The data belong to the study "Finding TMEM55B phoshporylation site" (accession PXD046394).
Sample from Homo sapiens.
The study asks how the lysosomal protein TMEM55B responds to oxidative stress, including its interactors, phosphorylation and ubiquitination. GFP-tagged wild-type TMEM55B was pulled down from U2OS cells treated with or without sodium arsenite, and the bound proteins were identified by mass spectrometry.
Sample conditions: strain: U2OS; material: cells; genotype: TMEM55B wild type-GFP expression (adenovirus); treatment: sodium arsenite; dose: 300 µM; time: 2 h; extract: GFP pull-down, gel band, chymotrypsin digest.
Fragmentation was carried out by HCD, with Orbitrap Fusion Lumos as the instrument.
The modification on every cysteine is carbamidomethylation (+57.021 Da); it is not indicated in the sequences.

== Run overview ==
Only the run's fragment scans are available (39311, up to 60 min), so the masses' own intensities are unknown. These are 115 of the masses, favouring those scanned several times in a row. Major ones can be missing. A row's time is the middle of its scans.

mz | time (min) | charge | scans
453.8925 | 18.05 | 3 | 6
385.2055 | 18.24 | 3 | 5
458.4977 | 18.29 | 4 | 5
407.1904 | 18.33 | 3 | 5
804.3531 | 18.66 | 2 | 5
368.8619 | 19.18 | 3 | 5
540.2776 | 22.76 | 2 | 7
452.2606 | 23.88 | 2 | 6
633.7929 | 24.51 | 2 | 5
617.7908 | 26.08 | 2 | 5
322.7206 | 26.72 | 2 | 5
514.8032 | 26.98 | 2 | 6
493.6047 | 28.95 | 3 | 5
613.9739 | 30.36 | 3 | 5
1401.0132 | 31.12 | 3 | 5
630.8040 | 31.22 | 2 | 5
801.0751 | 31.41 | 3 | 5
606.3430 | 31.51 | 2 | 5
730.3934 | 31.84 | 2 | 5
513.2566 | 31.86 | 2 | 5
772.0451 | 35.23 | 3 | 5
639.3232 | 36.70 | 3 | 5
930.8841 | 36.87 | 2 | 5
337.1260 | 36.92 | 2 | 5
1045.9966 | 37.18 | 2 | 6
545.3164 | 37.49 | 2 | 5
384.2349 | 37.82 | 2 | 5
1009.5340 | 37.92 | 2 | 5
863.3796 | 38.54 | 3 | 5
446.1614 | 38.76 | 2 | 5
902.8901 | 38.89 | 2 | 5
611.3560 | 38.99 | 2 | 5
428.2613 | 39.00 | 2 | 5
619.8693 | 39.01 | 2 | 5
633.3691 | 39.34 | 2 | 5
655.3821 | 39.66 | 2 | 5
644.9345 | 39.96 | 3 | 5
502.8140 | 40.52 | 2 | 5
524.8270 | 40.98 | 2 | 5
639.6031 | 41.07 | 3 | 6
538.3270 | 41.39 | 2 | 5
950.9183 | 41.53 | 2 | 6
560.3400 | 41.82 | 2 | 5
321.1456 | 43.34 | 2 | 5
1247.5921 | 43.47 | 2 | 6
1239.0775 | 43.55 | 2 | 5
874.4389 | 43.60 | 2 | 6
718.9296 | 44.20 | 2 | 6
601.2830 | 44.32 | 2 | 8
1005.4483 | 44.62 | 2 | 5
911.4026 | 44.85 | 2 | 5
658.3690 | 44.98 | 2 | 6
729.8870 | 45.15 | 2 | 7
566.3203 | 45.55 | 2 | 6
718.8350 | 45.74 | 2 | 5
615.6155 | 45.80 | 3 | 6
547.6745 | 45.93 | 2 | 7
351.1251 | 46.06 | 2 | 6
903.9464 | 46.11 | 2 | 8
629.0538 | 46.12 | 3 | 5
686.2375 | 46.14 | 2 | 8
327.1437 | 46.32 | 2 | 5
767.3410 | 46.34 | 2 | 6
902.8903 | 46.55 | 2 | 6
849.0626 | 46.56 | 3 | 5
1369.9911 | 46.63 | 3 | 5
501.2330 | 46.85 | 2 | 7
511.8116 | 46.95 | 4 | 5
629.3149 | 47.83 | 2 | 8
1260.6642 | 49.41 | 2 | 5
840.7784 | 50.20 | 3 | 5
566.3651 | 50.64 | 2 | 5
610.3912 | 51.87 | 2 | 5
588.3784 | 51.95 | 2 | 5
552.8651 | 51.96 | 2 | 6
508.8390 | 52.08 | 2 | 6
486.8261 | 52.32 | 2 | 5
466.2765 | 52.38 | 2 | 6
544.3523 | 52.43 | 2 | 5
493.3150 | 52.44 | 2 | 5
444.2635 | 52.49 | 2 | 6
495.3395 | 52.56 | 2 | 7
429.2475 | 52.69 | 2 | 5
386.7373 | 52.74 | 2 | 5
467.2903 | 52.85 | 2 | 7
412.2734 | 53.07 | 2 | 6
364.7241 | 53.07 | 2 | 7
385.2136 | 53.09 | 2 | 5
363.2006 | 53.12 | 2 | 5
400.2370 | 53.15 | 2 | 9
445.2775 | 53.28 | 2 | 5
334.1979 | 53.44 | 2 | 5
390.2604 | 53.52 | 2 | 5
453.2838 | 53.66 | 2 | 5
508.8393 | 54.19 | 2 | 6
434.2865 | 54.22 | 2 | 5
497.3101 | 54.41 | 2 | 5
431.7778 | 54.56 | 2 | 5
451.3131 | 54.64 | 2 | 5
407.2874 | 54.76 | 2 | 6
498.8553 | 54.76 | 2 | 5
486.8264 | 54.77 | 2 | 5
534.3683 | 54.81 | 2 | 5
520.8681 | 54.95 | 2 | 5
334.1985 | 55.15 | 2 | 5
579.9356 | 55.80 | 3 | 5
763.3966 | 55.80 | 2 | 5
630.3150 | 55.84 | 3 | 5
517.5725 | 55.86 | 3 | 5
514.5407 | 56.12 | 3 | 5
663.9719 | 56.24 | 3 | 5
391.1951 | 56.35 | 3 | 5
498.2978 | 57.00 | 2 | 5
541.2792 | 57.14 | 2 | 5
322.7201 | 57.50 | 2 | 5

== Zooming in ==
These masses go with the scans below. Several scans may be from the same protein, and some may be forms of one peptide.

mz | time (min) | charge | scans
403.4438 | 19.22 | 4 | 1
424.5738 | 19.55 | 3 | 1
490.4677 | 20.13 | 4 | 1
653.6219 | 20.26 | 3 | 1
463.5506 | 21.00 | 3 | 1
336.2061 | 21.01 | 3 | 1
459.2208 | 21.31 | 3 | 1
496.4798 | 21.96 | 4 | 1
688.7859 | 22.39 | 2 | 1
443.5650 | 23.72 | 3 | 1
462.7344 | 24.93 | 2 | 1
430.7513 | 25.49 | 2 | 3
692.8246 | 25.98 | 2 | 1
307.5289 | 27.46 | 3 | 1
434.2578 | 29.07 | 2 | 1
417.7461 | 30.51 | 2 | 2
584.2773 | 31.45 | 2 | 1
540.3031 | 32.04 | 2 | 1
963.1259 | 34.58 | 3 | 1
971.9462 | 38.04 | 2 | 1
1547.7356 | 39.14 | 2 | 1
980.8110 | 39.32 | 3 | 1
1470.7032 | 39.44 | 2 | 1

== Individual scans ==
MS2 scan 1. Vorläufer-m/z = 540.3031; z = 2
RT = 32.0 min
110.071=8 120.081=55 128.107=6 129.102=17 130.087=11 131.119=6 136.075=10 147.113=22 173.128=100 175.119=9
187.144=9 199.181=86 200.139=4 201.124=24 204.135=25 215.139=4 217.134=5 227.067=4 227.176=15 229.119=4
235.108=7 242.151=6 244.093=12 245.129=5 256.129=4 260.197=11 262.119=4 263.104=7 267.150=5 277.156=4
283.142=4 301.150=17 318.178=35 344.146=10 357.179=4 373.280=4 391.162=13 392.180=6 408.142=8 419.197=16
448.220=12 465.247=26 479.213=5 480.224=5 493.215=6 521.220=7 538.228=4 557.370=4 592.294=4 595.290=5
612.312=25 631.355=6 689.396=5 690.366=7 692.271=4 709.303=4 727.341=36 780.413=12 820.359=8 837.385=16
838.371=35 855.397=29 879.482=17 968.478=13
Top candidate: SIVEDYLLK
Confidence in the match: confident, 99%
Other possibilities: none in contention
Fragment annotation: 173.128: a2; 201.124: b2; 147.113: y1; 129.102: y1-H2O; 879.482: y7; 780.413: y6; 130.087: y1-NH3; 260.197: y2; 344.146: internal VED; 136.075: immonium Y; 408.142: internal EDY; 392.180: internal DYL; 373.280: y3
Likely interfering peptide: LLQDFFNGK, charge 2, m/z 541.29; its peaks: 204.135: y2; 227.176: b2; 318.178: y3; 465.247: y4; 612.312: y5; 727.341: y6; 855.397: y7; 968.478: y8

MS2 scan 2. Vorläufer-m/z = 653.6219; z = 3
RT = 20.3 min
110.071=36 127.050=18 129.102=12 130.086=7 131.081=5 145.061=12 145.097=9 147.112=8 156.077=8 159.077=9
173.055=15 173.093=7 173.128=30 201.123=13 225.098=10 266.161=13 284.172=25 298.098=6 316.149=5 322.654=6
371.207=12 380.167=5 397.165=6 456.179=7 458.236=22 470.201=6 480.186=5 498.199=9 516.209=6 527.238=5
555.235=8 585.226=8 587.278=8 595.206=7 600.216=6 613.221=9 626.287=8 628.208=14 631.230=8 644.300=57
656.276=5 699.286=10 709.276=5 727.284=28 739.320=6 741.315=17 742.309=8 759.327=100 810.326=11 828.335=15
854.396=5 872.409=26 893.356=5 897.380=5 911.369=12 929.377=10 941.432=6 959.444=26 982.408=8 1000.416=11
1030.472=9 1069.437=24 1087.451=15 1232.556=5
Top candidate: GDGTCHVTTASLDGESSHK
Confidence in the match: confident, 99%
Other possibilities: none in contention
Fragment annotation: 759.327: y7; 644.300: y6; 110.071: immonium H; 173.128: internal VT-CO; 727.284: b7; 872.409: y8; 959.444: y9; 284.172: y2; 1069.437: b11-H2O; 458.236: y4; 741.315: y7-H2O; 173.055: b2; 1087.451: b11; 828.335: b8; 266.161: y2-H2O; 201.123: internal VT; 911.369: b9-H2O; 371.207: y3; 145.061: a2; 129.102: y1-H2O; 1000.416: b10; 810.326: b8-H2O; 225.098: internal SH; 699.286: a7; 929.377: b9; 1030.472: y10; 159.077: internal GT; 145.097: internal TA-CO; 982.408: b10-H2O; 626.287: y6-H2O; 587.278: y5; 147.112: y1; 173.093: internal TA; 130.086: y1-NH3; 322.654: y6^2+; 298.098: internal CH; 397.165: internal CHV; 941.432: y9-H2O; 131.081: internal GT-CO; 709.276: b7-H2O; 854.396: y8-H2O; 380.167: y7^2+; 316.149: internal SLD

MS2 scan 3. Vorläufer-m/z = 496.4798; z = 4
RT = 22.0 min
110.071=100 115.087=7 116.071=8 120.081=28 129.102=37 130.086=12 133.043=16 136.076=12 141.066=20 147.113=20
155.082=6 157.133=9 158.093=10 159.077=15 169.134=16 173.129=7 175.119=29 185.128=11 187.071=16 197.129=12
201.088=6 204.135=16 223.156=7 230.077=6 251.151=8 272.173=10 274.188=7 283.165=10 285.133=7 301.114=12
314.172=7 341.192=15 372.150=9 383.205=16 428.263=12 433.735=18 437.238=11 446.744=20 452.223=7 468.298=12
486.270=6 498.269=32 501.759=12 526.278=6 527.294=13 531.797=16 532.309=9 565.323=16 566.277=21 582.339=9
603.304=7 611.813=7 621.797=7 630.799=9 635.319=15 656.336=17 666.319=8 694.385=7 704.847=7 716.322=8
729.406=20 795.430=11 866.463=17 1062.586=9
Top candidate: ADNAM[+15.9949]NQCPVHFIQHGK
Confidence in the match: confident, 99%
Other possibilities: none in contention
Fragment annotation: 110.071: immonium H; 129.102: y1-H2O; 120.081: immonium F; 729.406: y6; 147.113: y1; 433.735: y7^2+; 866.463: y7; 531.797: y9^2+; 204.135: y2; 133.043: immonium C(cam); 187.071: b2; 159.077: a2; 341.192: y3; 301.114: b3; 130.086: y1-NH3; 582.339: y5; 372.150: b4; 1062.586: y9; 611.813: y10^2+; 603.304: y10-NH3^2+; 452.223: y4-NH3; 526.278: internal HFIQ

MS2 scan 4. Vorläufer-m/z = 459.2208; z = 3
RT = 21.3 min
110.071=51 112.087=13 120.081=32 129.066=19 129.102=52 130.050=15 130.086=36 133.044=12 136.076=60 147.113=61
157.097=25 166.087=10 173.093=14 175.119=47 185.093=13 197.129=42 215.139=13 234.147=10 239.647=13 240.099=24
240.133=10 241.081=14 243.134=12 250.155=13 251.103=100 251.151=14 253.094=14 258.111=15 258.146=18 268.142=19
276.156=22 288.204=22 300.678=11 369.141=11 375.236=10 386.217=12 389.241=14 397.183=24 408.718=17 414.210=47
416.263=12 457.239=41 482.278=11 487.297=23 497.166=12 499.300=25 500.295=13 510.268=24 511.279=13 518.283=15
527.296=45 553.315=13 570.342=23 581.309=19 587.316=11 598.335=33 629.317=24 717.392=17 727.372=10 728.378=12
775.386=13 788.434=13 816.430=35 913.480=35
Top candidate: DYSPPPVDSDRK
Confidence in the match: probable, 90%
Other possibilities: none in contention
Fragment annotation: 251.103: a2; 147.113: y1; 136.076: immonium Y; 129.102: y1-H2O; 457.239: y8^2+; 130.086: y1-NH3; 913.480: y8; 816.430: y7; 408.718: y7^2+; 112.087: immonium R-NH3

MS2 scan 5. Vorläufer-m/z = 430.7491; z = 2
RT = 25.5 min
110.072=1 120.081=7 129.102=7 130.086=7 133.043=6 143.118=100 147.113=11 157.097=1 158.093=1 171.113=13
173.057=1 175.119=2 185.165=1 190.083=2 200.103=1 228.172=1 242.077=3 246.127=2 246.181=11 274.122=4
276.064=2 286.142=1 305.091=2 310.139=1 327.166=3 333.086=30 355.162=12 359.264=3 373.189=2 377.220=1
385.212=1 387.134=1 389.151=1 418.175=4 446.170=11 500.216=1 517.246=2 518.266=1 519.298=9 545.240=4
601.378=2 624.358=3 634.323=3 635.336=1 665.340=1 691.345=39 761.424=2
Top candidate: VGDIVMVK
Confidence in the match: probable, 90%
Other possibilities: none in contention
Fragment annotation: 147.113: y1; 246.181: y2; 129.102: a2; 130.086: y1-NH3; 761.424: y7; 377.220: y3; 228.172: y2-H2O; 385.212: b4; 157.097: b2
Likely interfering peptide: GLGDCLVK, charge 2, m/z 431.23; its peaks: 171.113: b2; 359.264: y3; 519.298: y4; 634.323: y5; 691.345: y6

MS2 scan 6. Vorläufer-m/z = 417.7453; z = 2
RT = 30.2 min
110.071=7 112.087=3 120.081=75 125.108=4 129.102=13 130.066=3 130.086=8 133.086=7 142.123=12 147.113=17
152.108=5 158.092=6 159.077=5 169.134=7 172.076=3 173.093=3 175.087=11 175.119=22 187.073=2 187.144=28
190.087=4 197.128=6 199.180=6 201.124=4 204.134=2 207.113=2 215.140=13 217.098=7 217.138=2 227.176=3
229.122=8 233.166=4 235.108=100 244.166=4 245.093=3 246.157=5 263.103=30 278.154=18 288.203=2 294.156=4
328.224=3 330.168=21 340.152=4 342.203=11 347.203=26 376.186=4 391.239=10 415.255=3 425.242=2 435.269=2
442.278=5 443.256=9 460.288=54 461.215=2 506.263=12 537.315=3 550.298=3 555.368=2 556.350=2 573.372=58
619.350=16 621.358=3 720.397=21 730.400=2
Top candidate: LTLDLMK selected as M+1
Confidence in the match: probable, 90%
Other possibilities: KAFLEAR - unlikely, 5%
Fragment annotation for the leading candidate: 187.144: a2; 330.168: internal TLD; 720.397: y6; 278.154: y2; 147.113: y1; 619.350: y5; 215.140: b2; 129.102: y1-H2O; 506.263: y4; 342.203: internal LDL; 391.239: y3; 443.256: b4; 130.086: y1-NH3; 197.128: b2-H2O; 328.224: b3; 415.255: a4; 425.242: b4-H2O
Likely interfering peptide: DFLLTAR, charge 2, m/z 418.24; its peaks: 175.119: y1; 246.157: y2; 263.103: b2; 347.203: y3; 376.186: b3; 460.288: y4; 573.372: y5

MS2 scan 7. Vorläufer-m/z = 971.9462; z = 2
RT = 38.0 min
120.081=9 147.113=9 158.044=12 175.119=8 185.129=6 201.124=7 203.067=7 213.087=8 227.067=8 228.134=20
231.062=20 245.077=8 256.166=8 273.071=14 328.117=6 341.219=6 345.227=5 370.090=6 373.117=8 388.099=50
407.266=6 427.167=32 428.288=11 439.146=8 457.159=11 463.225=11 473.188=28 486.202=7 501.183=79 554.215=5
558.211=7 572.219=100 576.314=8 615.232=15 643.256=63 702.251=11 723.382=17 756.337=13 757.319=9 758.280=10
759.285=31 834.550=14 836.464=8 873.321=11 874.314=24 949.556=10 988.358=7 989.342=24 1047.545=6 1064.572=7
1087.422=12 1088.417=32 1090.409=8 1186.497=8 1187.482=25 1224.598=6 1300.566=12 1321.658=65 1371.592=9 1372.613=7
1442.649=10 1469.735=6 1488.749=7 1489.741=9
Top candidate: EDETFPCDLIFLSSNR
Confidence in the match: confident, 99%
Other possibilities: none in contention
Fragment annotation: 1321.658: y11; 723.382: y6; 463.225: y4; 457.159: b4-H2O; 949.556: y8; 120.081: immonium F; 576.314: y5; 175.119: y1; 245.077: b2; 836.464: y7; 227.067: b2-H2O; 1064.572: y9; 1224.598: y10; 1047.545: y9-NH3

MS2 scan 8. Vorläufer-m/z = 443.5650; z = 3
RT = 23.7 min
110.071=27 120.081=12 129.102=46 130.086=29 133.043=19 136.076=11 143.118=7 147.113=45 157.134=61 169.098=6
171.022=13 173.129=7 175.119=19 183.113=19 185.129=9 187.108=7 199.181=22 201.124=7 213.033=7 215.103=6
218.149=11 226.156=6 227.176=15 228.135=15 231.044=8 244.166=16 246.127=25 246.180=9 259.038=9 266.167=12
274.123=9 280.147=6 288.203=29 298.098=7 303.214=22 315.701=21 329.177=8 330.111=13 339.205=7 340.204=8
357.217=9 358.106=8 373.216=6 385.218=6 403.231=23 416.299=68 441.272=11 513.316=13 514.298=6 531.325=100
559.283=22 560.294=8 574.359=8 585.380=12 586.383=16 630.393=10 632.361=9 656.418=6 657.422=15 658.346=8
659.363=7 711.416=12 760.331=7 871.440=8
Top candidate: ALCLCHTVQVK
Confidence in the match: confident, 99%
Other possibilities: none in contention
Fragment annotation: 157.134: a2; 129.102: y1-H2O; 147.113: y1; 130.086: y1-NH3; 110.071: immonium H; 133.043: immonium C(cam); 711.416: y6; 357.217: y3-NH3; 246.180: y2; 185.129: b2; 574.359: y5; 871.440: y7

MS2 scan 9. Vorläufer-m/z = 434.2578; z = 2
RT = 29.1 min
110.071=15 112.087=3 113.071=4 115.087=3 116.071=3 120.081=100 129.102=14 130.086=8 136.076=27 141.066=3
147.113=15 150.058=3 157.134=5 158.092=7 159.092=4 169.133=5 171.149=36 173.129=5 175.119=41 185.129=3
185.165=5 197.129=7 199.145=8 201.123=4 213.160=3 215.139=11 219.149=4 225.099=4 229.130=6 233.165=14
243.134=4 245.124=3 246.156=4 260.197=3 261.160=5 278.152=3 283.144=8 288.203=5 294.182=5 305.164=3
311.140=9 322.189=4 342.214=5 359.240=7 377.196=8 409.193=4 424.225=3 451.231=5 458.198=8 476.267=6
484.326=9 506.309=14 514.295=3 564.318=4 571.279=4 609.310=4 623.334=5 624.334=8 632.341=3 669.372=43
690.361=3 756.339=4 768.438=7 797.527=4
Top candidate: VVYFLAR
Confidence in the match: confident, 99%
Other possibilities: none in contention
Fragment annotation: 120.081: immonium F; 669.372: y5; 175.119: y1; 171.149: a2; 136.076: immonium Y; 233.165: internal FL-CO; 506.309: y4; 311.140: internal YF; 199.145: b2; 283.144: internal YF-CO; 158.092: y1-NH3; 359.240: y3; 768.438: y6; 229.130: y2-NH3; 261.160: internal FL; 342.214: y3-NH3; 157.134: internal LA-CO; 246.156: y2; 185.129: internal LA; 112.087: immonium R-NH3; 424.225: internal YFL

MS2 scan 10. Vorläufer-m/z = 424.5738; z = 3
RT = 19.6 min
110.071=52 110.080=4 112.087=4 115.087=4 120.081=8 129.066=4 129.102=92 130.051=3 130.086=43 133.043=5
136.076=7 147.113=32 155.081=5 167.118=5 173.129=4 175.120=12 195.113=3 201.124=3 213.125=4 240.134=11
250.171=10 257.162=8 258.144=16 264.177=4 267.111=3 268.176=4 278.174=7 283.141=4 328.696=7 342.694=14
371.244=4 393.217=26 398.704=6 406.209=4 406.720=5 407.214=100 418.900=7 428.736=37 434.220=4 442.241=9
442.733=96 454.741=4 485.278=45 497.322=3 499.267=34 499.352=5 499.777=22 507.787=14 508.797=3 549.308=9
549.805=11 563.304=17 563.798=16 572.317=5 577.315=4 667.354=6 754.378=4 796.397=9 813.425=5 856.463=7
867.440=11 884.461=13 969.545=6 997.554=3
Top candidate: RRLEEEALQK
Confidence in the match: confident, 99%
Other possibilities: none in contention
Fragment annotation: 407.214: b6^2+; 442.733: b7^2+; 129.102: y1-H2O; 130.086: y1-NH3; 147.113: y1; 563.304: b9^2+; 258.144: y2-NH3; 342.694: b5^2+; 884.461: b7; 867.440: b7-NH3; 549.805: y9-H2O^2+ isotope; 549.308: y9-H2O^2+; 796.397: b6-NH3; 257.162: y2-H2O; 418.900: precursor-NH3^3+; 856.463: a7; 278.174: b4^2+; 969.545: a8; 667.354: b5-NH3; 398.704: b6-NH3^2+; 813.425: b6; 434.220: b7-NH3^2+; 112.087: immonium R-NH3; 997.554: b8

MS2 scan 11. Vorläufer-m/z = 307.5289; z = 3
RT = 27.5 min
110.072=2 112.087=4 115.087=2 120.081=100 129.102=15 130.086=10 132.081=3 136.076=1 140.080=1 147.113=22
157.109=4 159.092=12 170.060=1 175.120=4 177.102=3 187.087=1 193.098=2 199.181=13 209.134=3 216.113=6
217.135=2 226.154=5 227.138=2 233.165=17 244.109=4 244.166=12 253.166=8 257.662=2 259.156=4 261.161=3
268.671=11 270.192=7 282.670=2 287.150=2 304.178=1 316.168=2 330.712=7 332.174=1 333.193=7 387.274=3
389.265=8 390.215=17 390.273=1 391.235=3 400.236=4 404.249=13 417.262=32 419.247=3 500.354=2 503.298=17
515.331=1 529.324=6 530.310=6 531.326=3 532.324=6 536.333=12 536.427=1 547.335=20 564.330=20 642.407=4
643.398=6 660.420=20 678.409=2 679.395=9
Top candidate: IFIRFPK
Confidence in the match: confident, 99%
Other possibilities: none in contention
Fragment annotation: 120.081: immonium F; 417.262: internal FIR; 147.113: y1; 547.335: y4; 660.420: y5; 564.330: internal FIRF; 233.165: a2; 129.102: y1-H2O; 404.249: y6^2+; 244.166: y2; 130.086: y1-NH3; 330.712: y5^2+; 270.192: internal IR; 529.324: y4-H2O; 643.398: y5-NH3; 530.310: y4-NH3; 226.154: y2-H2O; 112.087: immonium R-NH3; 261.161: b2; 391.235: y3; 227.138: y2-NH3; 304.178: internal RF

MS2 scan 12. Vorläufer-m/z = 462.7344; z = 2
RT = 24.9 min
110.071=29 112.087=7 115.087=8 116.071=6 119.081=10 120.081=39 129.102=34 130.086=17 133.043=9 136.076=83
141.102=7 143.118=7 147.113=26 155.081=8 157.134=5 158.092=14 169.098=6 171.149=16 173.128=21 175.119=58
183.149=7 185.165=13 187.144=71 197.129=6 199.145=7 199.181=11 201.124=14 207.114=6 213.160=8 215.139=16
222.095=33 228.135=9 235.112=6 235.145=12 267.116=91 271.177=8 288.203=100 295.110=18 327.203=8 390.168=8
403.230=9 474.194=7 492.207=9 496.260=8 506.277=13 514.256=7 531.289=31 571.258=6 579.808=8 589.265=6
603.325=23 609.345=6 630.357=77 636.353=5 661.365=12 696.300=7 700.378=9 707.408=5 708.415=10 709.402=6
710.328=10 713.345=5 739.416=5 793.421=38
Top candidate: MYVQDLR
Confidence in the match: confident, 99%
Other possibilities: none in contention
Fragment annotation: 288.203: y2; 267.116: a2; 136.076: immonium Y; 630.357: y5; 175.119: y1; 793.421: y6; 531.289: y4; 295.110: b2; 158.092: y1-NH3; 403.230: y3; 228.135: internal VQ; 271.177: y2-NH3; 112.087: immonium R-NH3

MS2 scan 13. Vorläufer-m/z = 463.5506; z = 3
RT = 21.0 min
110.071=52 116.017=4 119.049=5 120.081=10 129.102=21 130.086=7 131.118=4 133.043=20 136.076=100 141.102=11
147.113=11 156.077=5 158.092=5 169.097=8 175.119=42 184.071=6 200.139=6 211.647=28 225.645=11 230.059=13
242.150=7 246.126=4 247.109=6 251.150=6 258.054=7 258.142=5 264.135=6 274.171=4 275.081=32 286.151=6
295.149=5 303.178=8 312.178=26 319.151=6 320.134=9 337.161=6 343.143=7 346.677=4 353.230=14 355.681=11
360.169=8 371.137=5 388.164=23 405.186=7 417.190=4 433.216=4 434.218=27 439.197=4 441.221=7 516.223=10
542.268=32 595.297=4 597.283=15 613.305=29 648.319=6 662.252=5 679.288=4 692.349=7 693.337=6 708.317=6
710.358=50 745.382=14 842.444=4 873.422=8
Top candidate: CNIQYPATEHR
Confidence in the match: confident, 99%
Other possibilities: none in contention
Fragment annotation: 136.076: immonium Y; 110.071: immonium H; 710.358: y6; 175.119: y1; 275.081: b2; 542.268: y4; 613.305: y5; 312.178: y2; 388.164: b3; 133.043: a1; 141.102: internal PA-CO; 355.681: y6^2+; 516.223: b4; 169.097: internal PA; 360.169: a3; 873.422: y7; 441.221: y3; 692.349: y6-H2O; 242.150: internal IQ; 258.054: b2-NH3; 693.337: y6-NH3; 371.137: b3-NH3; 158.092: y1-NH3; 295.149: y2-NH3; 595.297: y5-H2O; 346.677: y6-H2O^2+; 679.288: b5

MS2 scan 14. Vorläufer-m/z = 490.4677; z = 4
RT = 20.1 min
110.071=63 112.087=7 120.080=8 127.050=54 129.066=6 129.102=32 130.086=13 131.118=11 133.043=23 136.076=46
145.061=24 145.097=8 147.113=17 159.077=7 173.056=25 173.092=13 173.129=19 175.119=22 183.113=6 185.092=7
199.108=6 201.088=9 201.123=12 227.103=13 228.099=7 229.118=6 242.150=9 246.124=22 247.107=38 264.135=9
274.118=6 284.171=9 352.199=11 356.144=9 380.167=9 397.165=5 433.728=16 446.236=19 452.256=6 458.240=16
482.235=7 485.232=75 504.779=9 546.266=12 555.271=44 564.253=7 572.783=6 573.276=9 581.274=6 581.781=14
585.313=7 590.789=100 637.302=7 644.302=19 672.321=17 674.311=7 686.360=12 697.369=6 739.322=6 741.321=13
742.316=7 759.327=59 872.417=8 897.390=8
The same neutral mass as scan 2, at another charge and at about the same time. The peaks in common include that scan's b2, y1, y2, y4, y6, y7, y7^2+ and y8.
Top candidate: GDGTCHVTTASLDGESSHK
Confidence in the match: probable, 90%
Other possibilities: none in contention
Fragment annotation: 110.071: immonium H; 759.327: y7; 129.102: y1-H2O; 173.056: b2; 145.061: a2; 133.043: immonium C(cam); 644.302: y6; 147.113: y1; 458.240: y4; 130.086: y1-NH3; 741.321: y7-H2O; 284.171: y2; 380.167: y7^2+; 872.417: y8; 742.316: b15-H2O^2+; 397.165: internal CHV

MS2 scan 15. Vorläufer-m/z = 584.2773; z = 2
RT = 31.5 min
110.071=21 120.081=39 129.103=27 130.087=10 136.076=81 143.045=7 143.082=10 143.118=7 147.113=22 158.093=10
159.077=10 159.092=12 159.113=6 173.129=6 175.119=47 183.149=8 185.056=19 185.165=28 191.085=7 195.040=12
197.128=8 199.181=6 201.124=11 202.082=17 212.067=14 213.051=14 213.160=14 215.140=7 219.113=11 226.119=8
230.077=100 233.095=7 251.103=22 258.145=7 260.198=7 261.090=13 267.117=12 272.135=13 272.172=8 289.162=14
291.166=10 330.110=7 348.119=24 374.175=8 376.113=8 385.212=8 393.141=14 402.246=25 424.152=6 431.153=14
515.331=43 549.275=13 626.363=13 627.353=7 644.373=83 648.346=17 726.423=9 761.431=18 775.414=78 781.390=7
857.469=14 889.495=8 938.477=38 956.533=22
Top candidate: DNYMEILNR
Confidence in the match: confident, 99%
Other possibilities: none in contention
Fragment annotation: 230.077: b2; 644.373: y5; 136.076: immonium Y; 775.414: y6; 175.119: y1; 515.331: y4; 938.477: y7; 402.246: y3; 202.082: a2; 289.162: y2; 213.051: b2-NH3; 212.067: b2-H2O; 393.141: b3; 626.363: y5-H2O; 261.090: internal ME; 272.135: y2-NH3; 158.093: y1-NH3; 376.113: b3-NH3; 374.175: internal MEI; 627.353: y5-NH3; 233.095: internal ME-CO; 424.152: internal YME

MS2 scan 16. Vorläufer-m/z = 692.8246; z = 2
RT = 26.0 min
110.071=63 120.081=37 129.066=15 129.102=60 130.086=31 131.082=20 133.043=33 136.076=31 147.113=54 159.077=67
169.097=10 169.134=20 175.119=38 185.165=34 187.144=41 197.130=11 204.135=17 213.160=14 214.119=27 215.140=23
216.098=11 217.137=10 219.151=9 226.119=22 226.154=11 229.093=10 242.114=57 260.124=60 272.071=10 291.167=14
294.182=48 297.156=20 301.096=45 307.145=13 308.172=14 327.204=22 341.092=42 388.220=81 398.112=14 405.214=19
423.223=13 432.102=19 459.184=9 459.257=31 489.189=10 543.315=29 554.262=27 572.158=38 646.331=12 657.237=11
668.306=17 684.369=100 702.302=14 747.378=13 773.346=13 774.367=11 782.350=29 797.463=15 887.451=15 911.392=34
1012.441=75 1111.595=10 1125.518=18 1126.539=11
Top candidate: TGTLTENNMEFK
Confidence in the match: confident, 99%
Other possibilities: none in contention
Fragment annotation: 1012.441: y8; 159.077: b2; 129.102: y1-H2O; 260.124: b3; 242.114: b3-H2O; 147.113: y1; 294.182: y2; 120.081: immonium F; 911.392: y7; 130.086: y1-NH3; 782.350: y6; 554.262: y4; 131.082: a2; 405.214: y3-H2O; 1125.518: y9; 668.306: y5; 423.223: y3; 459.184: internal TENN

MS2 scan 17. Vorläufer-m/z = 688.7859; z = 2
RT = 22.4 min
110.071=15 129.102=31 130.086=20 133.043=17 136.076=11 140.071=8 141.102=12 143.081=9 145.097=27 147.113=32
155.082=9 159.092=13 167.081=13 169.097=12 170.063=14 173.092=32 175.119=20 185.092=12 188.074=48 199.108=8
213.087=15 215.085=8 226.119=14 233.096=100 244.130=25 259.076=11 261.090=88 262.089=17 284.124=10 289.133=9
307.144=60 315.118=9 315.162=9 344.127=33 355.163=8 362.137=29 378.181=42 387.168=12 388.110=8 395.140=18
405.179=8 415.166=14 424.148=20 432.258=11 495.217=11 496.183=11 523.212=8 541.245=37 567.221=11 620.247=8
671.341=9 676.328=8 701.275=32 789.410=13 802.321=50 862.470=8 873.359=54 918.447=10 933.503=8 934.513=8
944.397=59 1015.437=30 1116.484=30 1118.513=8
Top candidate: METAAATCYACK
Confidence in the match: confident, 99%
Other possibilities: none in contention
Fragment annotation: 233.096: a2; 261.090: b2; 307.144: y2; 944.397: y8; 873.359: y7; 802.321: y6; 378.181: y3; 541.245: y4; 344.127: b3-H2O; 701.275: y5; 173.092: internal TA; 147.113: y1; 129.102: y1-H2O; 1015.437: y9; 1116.484: y10; 362.137: b3; 145.097: internal TA-CO; 244.130: internal TAA; 130.086: y1-NH3; 395.140: internal CYA; 133.043: immonium C(cam); 415.166: b4-H2O; 226.119: internal TAA-H2O; 496.183: internal ATCY; 136.076: immonium Y; 155.082: internal TA-H2O; 143.081: internal AA; 289.133: y2-H2O

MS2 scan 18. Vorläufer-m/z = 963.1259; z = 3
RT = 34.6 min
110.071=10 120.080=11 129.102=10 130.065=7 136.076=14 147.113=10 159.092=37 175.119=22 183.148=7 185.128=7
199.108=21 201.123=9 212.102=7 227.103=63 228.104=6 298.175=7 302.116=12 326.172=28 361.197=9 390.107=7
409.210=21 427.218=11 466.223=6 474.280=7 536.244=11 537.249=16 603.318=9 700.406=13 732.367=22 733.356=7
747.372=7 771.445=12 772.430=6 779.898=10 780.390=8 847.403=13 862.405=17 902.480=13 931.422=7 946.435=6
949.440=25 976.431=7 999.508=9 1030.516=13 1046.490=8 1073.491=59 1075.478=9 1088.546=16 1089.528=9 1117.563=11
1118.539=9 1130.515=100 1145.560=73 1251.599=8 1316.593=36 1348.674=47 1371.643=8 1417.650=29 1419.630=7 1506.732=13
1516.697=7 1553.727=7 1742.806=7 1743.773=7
Top candidate: GGPAEVVHDSPVPEVTWGPEDEELWR
Confidence in the match: confident, 99%
Other possibilities: none in contention
Fragment annotation: 1130.515: y9; 1145.560: b12; 227.103: internal PE; 1073.491: y8; 159.092: immonium W; 1316.593: y10; 1417.650: y11; 326.172: internal VPE; 949.440: b10; 732.367: y5; 175.119: y1; 199.108: internal PE-CO; 862.405: b9; 537.249: y8^2+; 847.403: y6; 1117.563: a12; 427.218: internal PEVT; 110.071: immonium H; 201.123: internal VT; 361.197: y2; 603.318: y4; 1371.643: b14; 1046.490: b11; 747.372: b8; 474.280: y3; 976.431: y7; 212.102: b3; 931.422: b10-H2O; 1742.806: y14; 1516.697: y12; 466.223: b10-H2O^2+

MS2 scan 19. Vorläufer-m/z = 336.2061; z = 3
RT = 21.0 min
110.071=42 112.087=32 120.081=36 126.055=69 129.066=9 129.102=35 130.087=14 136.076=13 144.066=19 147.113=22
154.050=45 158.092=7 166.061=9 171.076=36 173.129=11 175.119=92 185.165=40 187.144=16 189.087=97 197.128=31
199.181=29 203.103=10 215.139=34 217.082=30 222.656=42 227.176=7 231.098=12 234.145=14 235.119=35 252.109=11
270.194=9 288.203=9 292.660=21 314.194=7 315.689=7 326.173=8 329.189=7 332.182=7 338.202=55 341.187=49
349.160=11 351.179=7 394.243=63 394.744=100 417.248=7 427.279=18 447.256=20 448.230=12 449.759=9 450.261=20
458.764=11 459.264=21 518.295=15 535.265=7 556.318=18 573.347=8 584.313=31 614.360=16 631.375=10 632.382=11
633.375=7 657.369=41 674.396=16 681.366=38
Top candidate: IIVPHNVSK
Confidence in the match: confident, 99%
Other possibilities: none in contention
Fragment annotation: 341.187: y6^2+; 110.071: immonium H; 657.369: b6-NH3; 681.366: y6; 129.102: y1-H2O; 584.313: y5; 199.181: a2; 147.113: y1; 292.660: y5^2+; 447.256: y4; 674.396: b6; 130.087: y1-NH3; 234.145: y2; 448.230: internal VPHN; 349.160: internal PHN; 329.189: b6-NH3^2+; 351.179: internal HNV; 332.182: y6-H2O^2+; 227.176: b2; 535.265: internal PHNVS

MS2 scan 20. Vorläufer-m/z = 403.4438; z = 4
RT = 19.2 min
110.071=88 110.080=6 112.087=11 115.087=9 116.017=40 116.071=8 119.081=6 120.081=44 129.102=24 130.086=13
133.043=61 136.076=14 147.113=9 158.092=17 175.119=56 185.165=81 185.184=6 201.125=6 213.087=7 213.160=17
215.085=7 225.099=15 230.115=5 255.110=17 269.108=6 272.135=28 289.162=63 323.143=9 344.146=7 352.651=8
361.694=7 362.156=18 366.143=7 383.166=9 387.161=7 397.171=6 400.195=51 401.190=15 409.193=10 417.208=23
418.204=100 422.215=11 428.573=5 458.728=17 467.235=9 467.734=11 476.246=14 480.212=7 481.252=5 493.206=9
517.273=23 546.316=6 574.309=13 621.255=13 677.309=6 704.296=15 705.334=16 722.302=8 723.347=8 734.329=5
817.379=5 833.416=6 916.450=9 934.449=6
Top candidate: VISHHMQTCVENR
Confidence in the match: confident, 99%
Other possibilities: none in contention
Fragment annotation: 418.204: y3; 110.071: immonium H; 185.165: a2; 289.162: y2; 133.043: immonium C(cam); 175.119: y1; 400.195: y3-H2O; 272.135: y2-NH3; 517.273: y4; 417.208: b7^2+; 362.156: internal SHH; 458.728: b8-H2O^2+; 158.092: y1-NH3; 213.160: b2; 225.099: internal SH; 574.309: b5; 112.087: immonium R-NH3; 467.734: b8^2+; 916.450: b8-H2O; 344.146: internal SHH-H2O; 833.416: b7; 677.309: y5; 269.108: internal HM; 201.125: internal IS; 934.449: b8; 546.316: a5; 230.115: internal QT

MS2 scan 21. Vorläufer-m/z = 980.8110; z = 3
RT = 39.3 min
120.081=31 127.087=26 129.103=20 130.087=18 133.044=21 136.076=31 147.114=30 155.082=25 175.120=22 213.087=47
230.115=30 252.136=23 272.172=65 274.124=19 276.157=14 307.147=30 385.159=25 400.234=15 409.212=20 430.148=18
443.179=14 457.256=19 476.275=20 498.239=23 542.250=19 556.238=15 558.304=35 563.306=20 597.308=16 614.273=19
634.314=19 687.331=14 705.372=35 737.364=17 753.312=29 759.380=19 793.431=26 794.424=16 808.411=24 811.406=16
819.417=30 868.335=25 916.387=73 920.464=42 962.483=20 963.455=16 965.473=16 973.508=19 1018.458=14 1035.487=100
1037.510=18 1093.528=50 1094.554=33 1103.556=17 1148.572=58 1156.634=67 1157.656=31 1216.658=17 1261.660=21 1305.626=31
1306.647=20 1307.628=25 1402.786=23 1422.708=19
Top candidate: GPPPPSLFGDQPDLTCLIDTNFSAQPR
Confidence in the match: confident, 99%
Other possibilities: none in contention
Fragment annotation: 1035.487: y9; 272.172: y2; 1148.572: y10; 1093.528: b11; 920.464: y8; 705.372: y6; 558.304: y5; 120.081: immonium F; 1305.626: b13; 819.417: y7; 793.431: b8; 127.087: a2; 155.082: b2; 252.136: b3; 175.120: y1; 133.044: immonium C(cam); 1261.660: y11; 965.473: b10; 400.234: y3; 1018.458: y9-NH3

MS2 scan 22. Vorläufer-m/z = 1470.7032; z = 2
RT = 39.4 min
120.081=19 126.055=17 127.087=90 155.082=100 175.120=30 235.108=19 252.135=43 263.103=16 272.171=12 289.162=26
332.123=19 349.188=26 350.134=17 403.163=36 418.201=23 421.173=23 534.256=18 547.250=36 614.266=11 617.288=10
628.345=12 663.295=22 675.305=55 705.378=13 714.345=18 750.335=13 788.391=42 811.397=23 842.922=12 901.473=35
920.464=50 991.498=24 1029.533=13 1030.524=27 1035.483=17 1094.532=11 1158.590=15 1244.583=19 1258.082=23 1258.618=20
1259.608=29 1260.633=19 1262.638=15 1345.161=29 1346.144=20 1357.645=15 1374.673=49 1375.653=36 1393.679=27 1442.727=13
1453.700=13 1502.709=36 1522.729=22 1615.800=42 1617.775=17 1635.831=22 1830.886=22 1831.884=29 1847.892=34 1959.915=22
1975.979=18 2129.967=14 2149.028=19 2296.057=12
The same neutral mass as scan 21, at another charge and at about the same time. Shared peaks include that scan's b2, b3, y1, y2, y6, y8 and y9.
Top candidate: GPPPPSLFGDQPDLTCLIDTNFSAQPR
Confidence in the match: probable, 90%
Other possibilities: none in contention
Fragment annotation: 155.082: b2; 127.087: a2; 920.464: y8; 252.135: b3; 1502.709: b15-NH3; 1847.892: y16; 175.120: y1; 1831.884: y16-NH3 isotope; 1345.161: y24^2+; 1393.679: y25^2+; 349.188: b4; 1635.831: y14; 1830.886: y16-NH3; 1522.729: y13; 235.108: internal FS; 120.081: immonium F; 1975.979: y17; 1035.483: y9; 1617.775: y14-H2O; 2129.967: y19-H2O; 705.378: y6; 272.171: y2; 628.345: b7-H2O

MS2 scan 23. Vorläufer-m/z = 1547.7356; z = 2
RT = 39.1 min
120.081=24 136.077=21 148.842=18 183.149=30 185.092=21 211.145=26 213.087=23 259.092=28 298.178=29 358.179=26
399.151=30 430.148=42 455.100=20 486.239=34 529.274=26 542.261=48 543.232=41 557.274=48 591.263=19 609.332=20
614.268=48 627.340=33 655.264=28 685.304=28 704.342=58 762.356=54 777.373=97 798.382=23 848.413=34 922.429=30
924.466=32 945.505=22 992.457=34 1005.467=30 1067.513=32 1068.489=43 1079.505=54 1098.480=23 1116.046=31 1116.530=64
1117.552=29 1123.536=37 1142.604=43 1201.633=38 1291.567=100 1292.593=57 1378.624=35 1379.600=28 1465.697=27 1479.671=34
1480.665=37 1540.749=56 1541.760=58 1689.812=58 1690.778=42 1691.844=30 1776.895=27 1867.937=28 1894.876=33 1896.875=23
Top candidate: unidentified

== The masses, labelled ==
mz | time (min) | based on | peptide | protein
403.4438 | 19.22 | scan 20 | VISHHMQTCVENR | THADA
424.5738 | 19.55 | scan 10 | RRLEEEALQK | ARHGAP29
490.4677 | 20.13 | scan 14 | GDGTCHVTTASLDGESSHK | ATP11A
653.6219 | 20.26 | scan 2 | GDGTCHVTTASLDGESSHK | ATP11A
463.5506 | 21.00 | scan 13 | CNIQYPATEHR | CEP55
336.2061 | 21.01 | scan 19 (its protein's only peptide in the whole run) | IIVPHNVSK | EDC3 (rests on one peptide)
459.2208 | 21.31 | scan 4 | DYSPPPVDSDRK | SCAP
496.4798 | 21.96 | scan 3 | ADNAM[+15.9949]NQCPVHFIQHGK | ATP11A
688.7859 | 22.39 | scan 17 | METAAATCYACK | ATP11A
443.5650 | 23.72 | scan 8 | ALCLCHTVQVK | ATP11A
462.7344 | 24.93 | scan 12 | MYVQDLR | PLEKHG3
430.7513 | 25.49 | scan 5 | VGDIVMVK | ATP11A
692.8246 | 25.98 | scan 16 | TGTLTENNMEFK | ATP11A
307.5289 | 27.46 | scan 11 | IFIRFPK | MYO1C
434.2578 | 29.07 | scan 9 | VVYFLAR | SCAP
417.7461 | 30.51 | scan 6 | LTLDLMK selected as M+1 | -
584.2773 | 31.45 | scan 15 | DNYMEILNR | ATP11A
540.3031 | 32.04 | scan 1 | SIVEDYLLK | PLEKHG3
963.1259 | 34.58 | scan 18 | GGPAEVVHDSPVPEVTWGPEDEELWR | SCAP
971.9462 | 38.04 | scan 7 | EDETFPCDLIFLSSNR | ATP11A
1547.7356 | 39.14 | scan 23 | not assigned | -
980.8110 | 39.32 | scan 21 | GPPPPSLFGDQPDLTCLIDTNFSAQPR | SCAP
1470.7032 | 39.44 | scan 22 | GPPPPSLFGDQPDLTCLIDTNFSAQPR | SCAP

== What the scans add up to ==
- Scans 1 and 12: 2 peptides of Pleckstrin homology domain-containing family G member 3 (PLEKHG3, A1L390). These scans cover residues 107-122 of its 1219 residues.
- Scans 2, 3, 5, 7, 8, 14, 15, 16 and 17: 8 peptides of Phospholipid-transporting ATPase IH (ATP11A, P98196). These scans cover residues 121-137, 148-190, 416-427, 474-484, 530-538 and 691-702 of its 1134 residues.
- Scans 4, 9, 18, 21 and 22: 4 peptides of Sterol regulatory element-binding protein cleavage-activating protein (SCAP, Q12770). These scans cover residues 63-74, 506-512, 601-626 and 860-886 of its 1279 residues.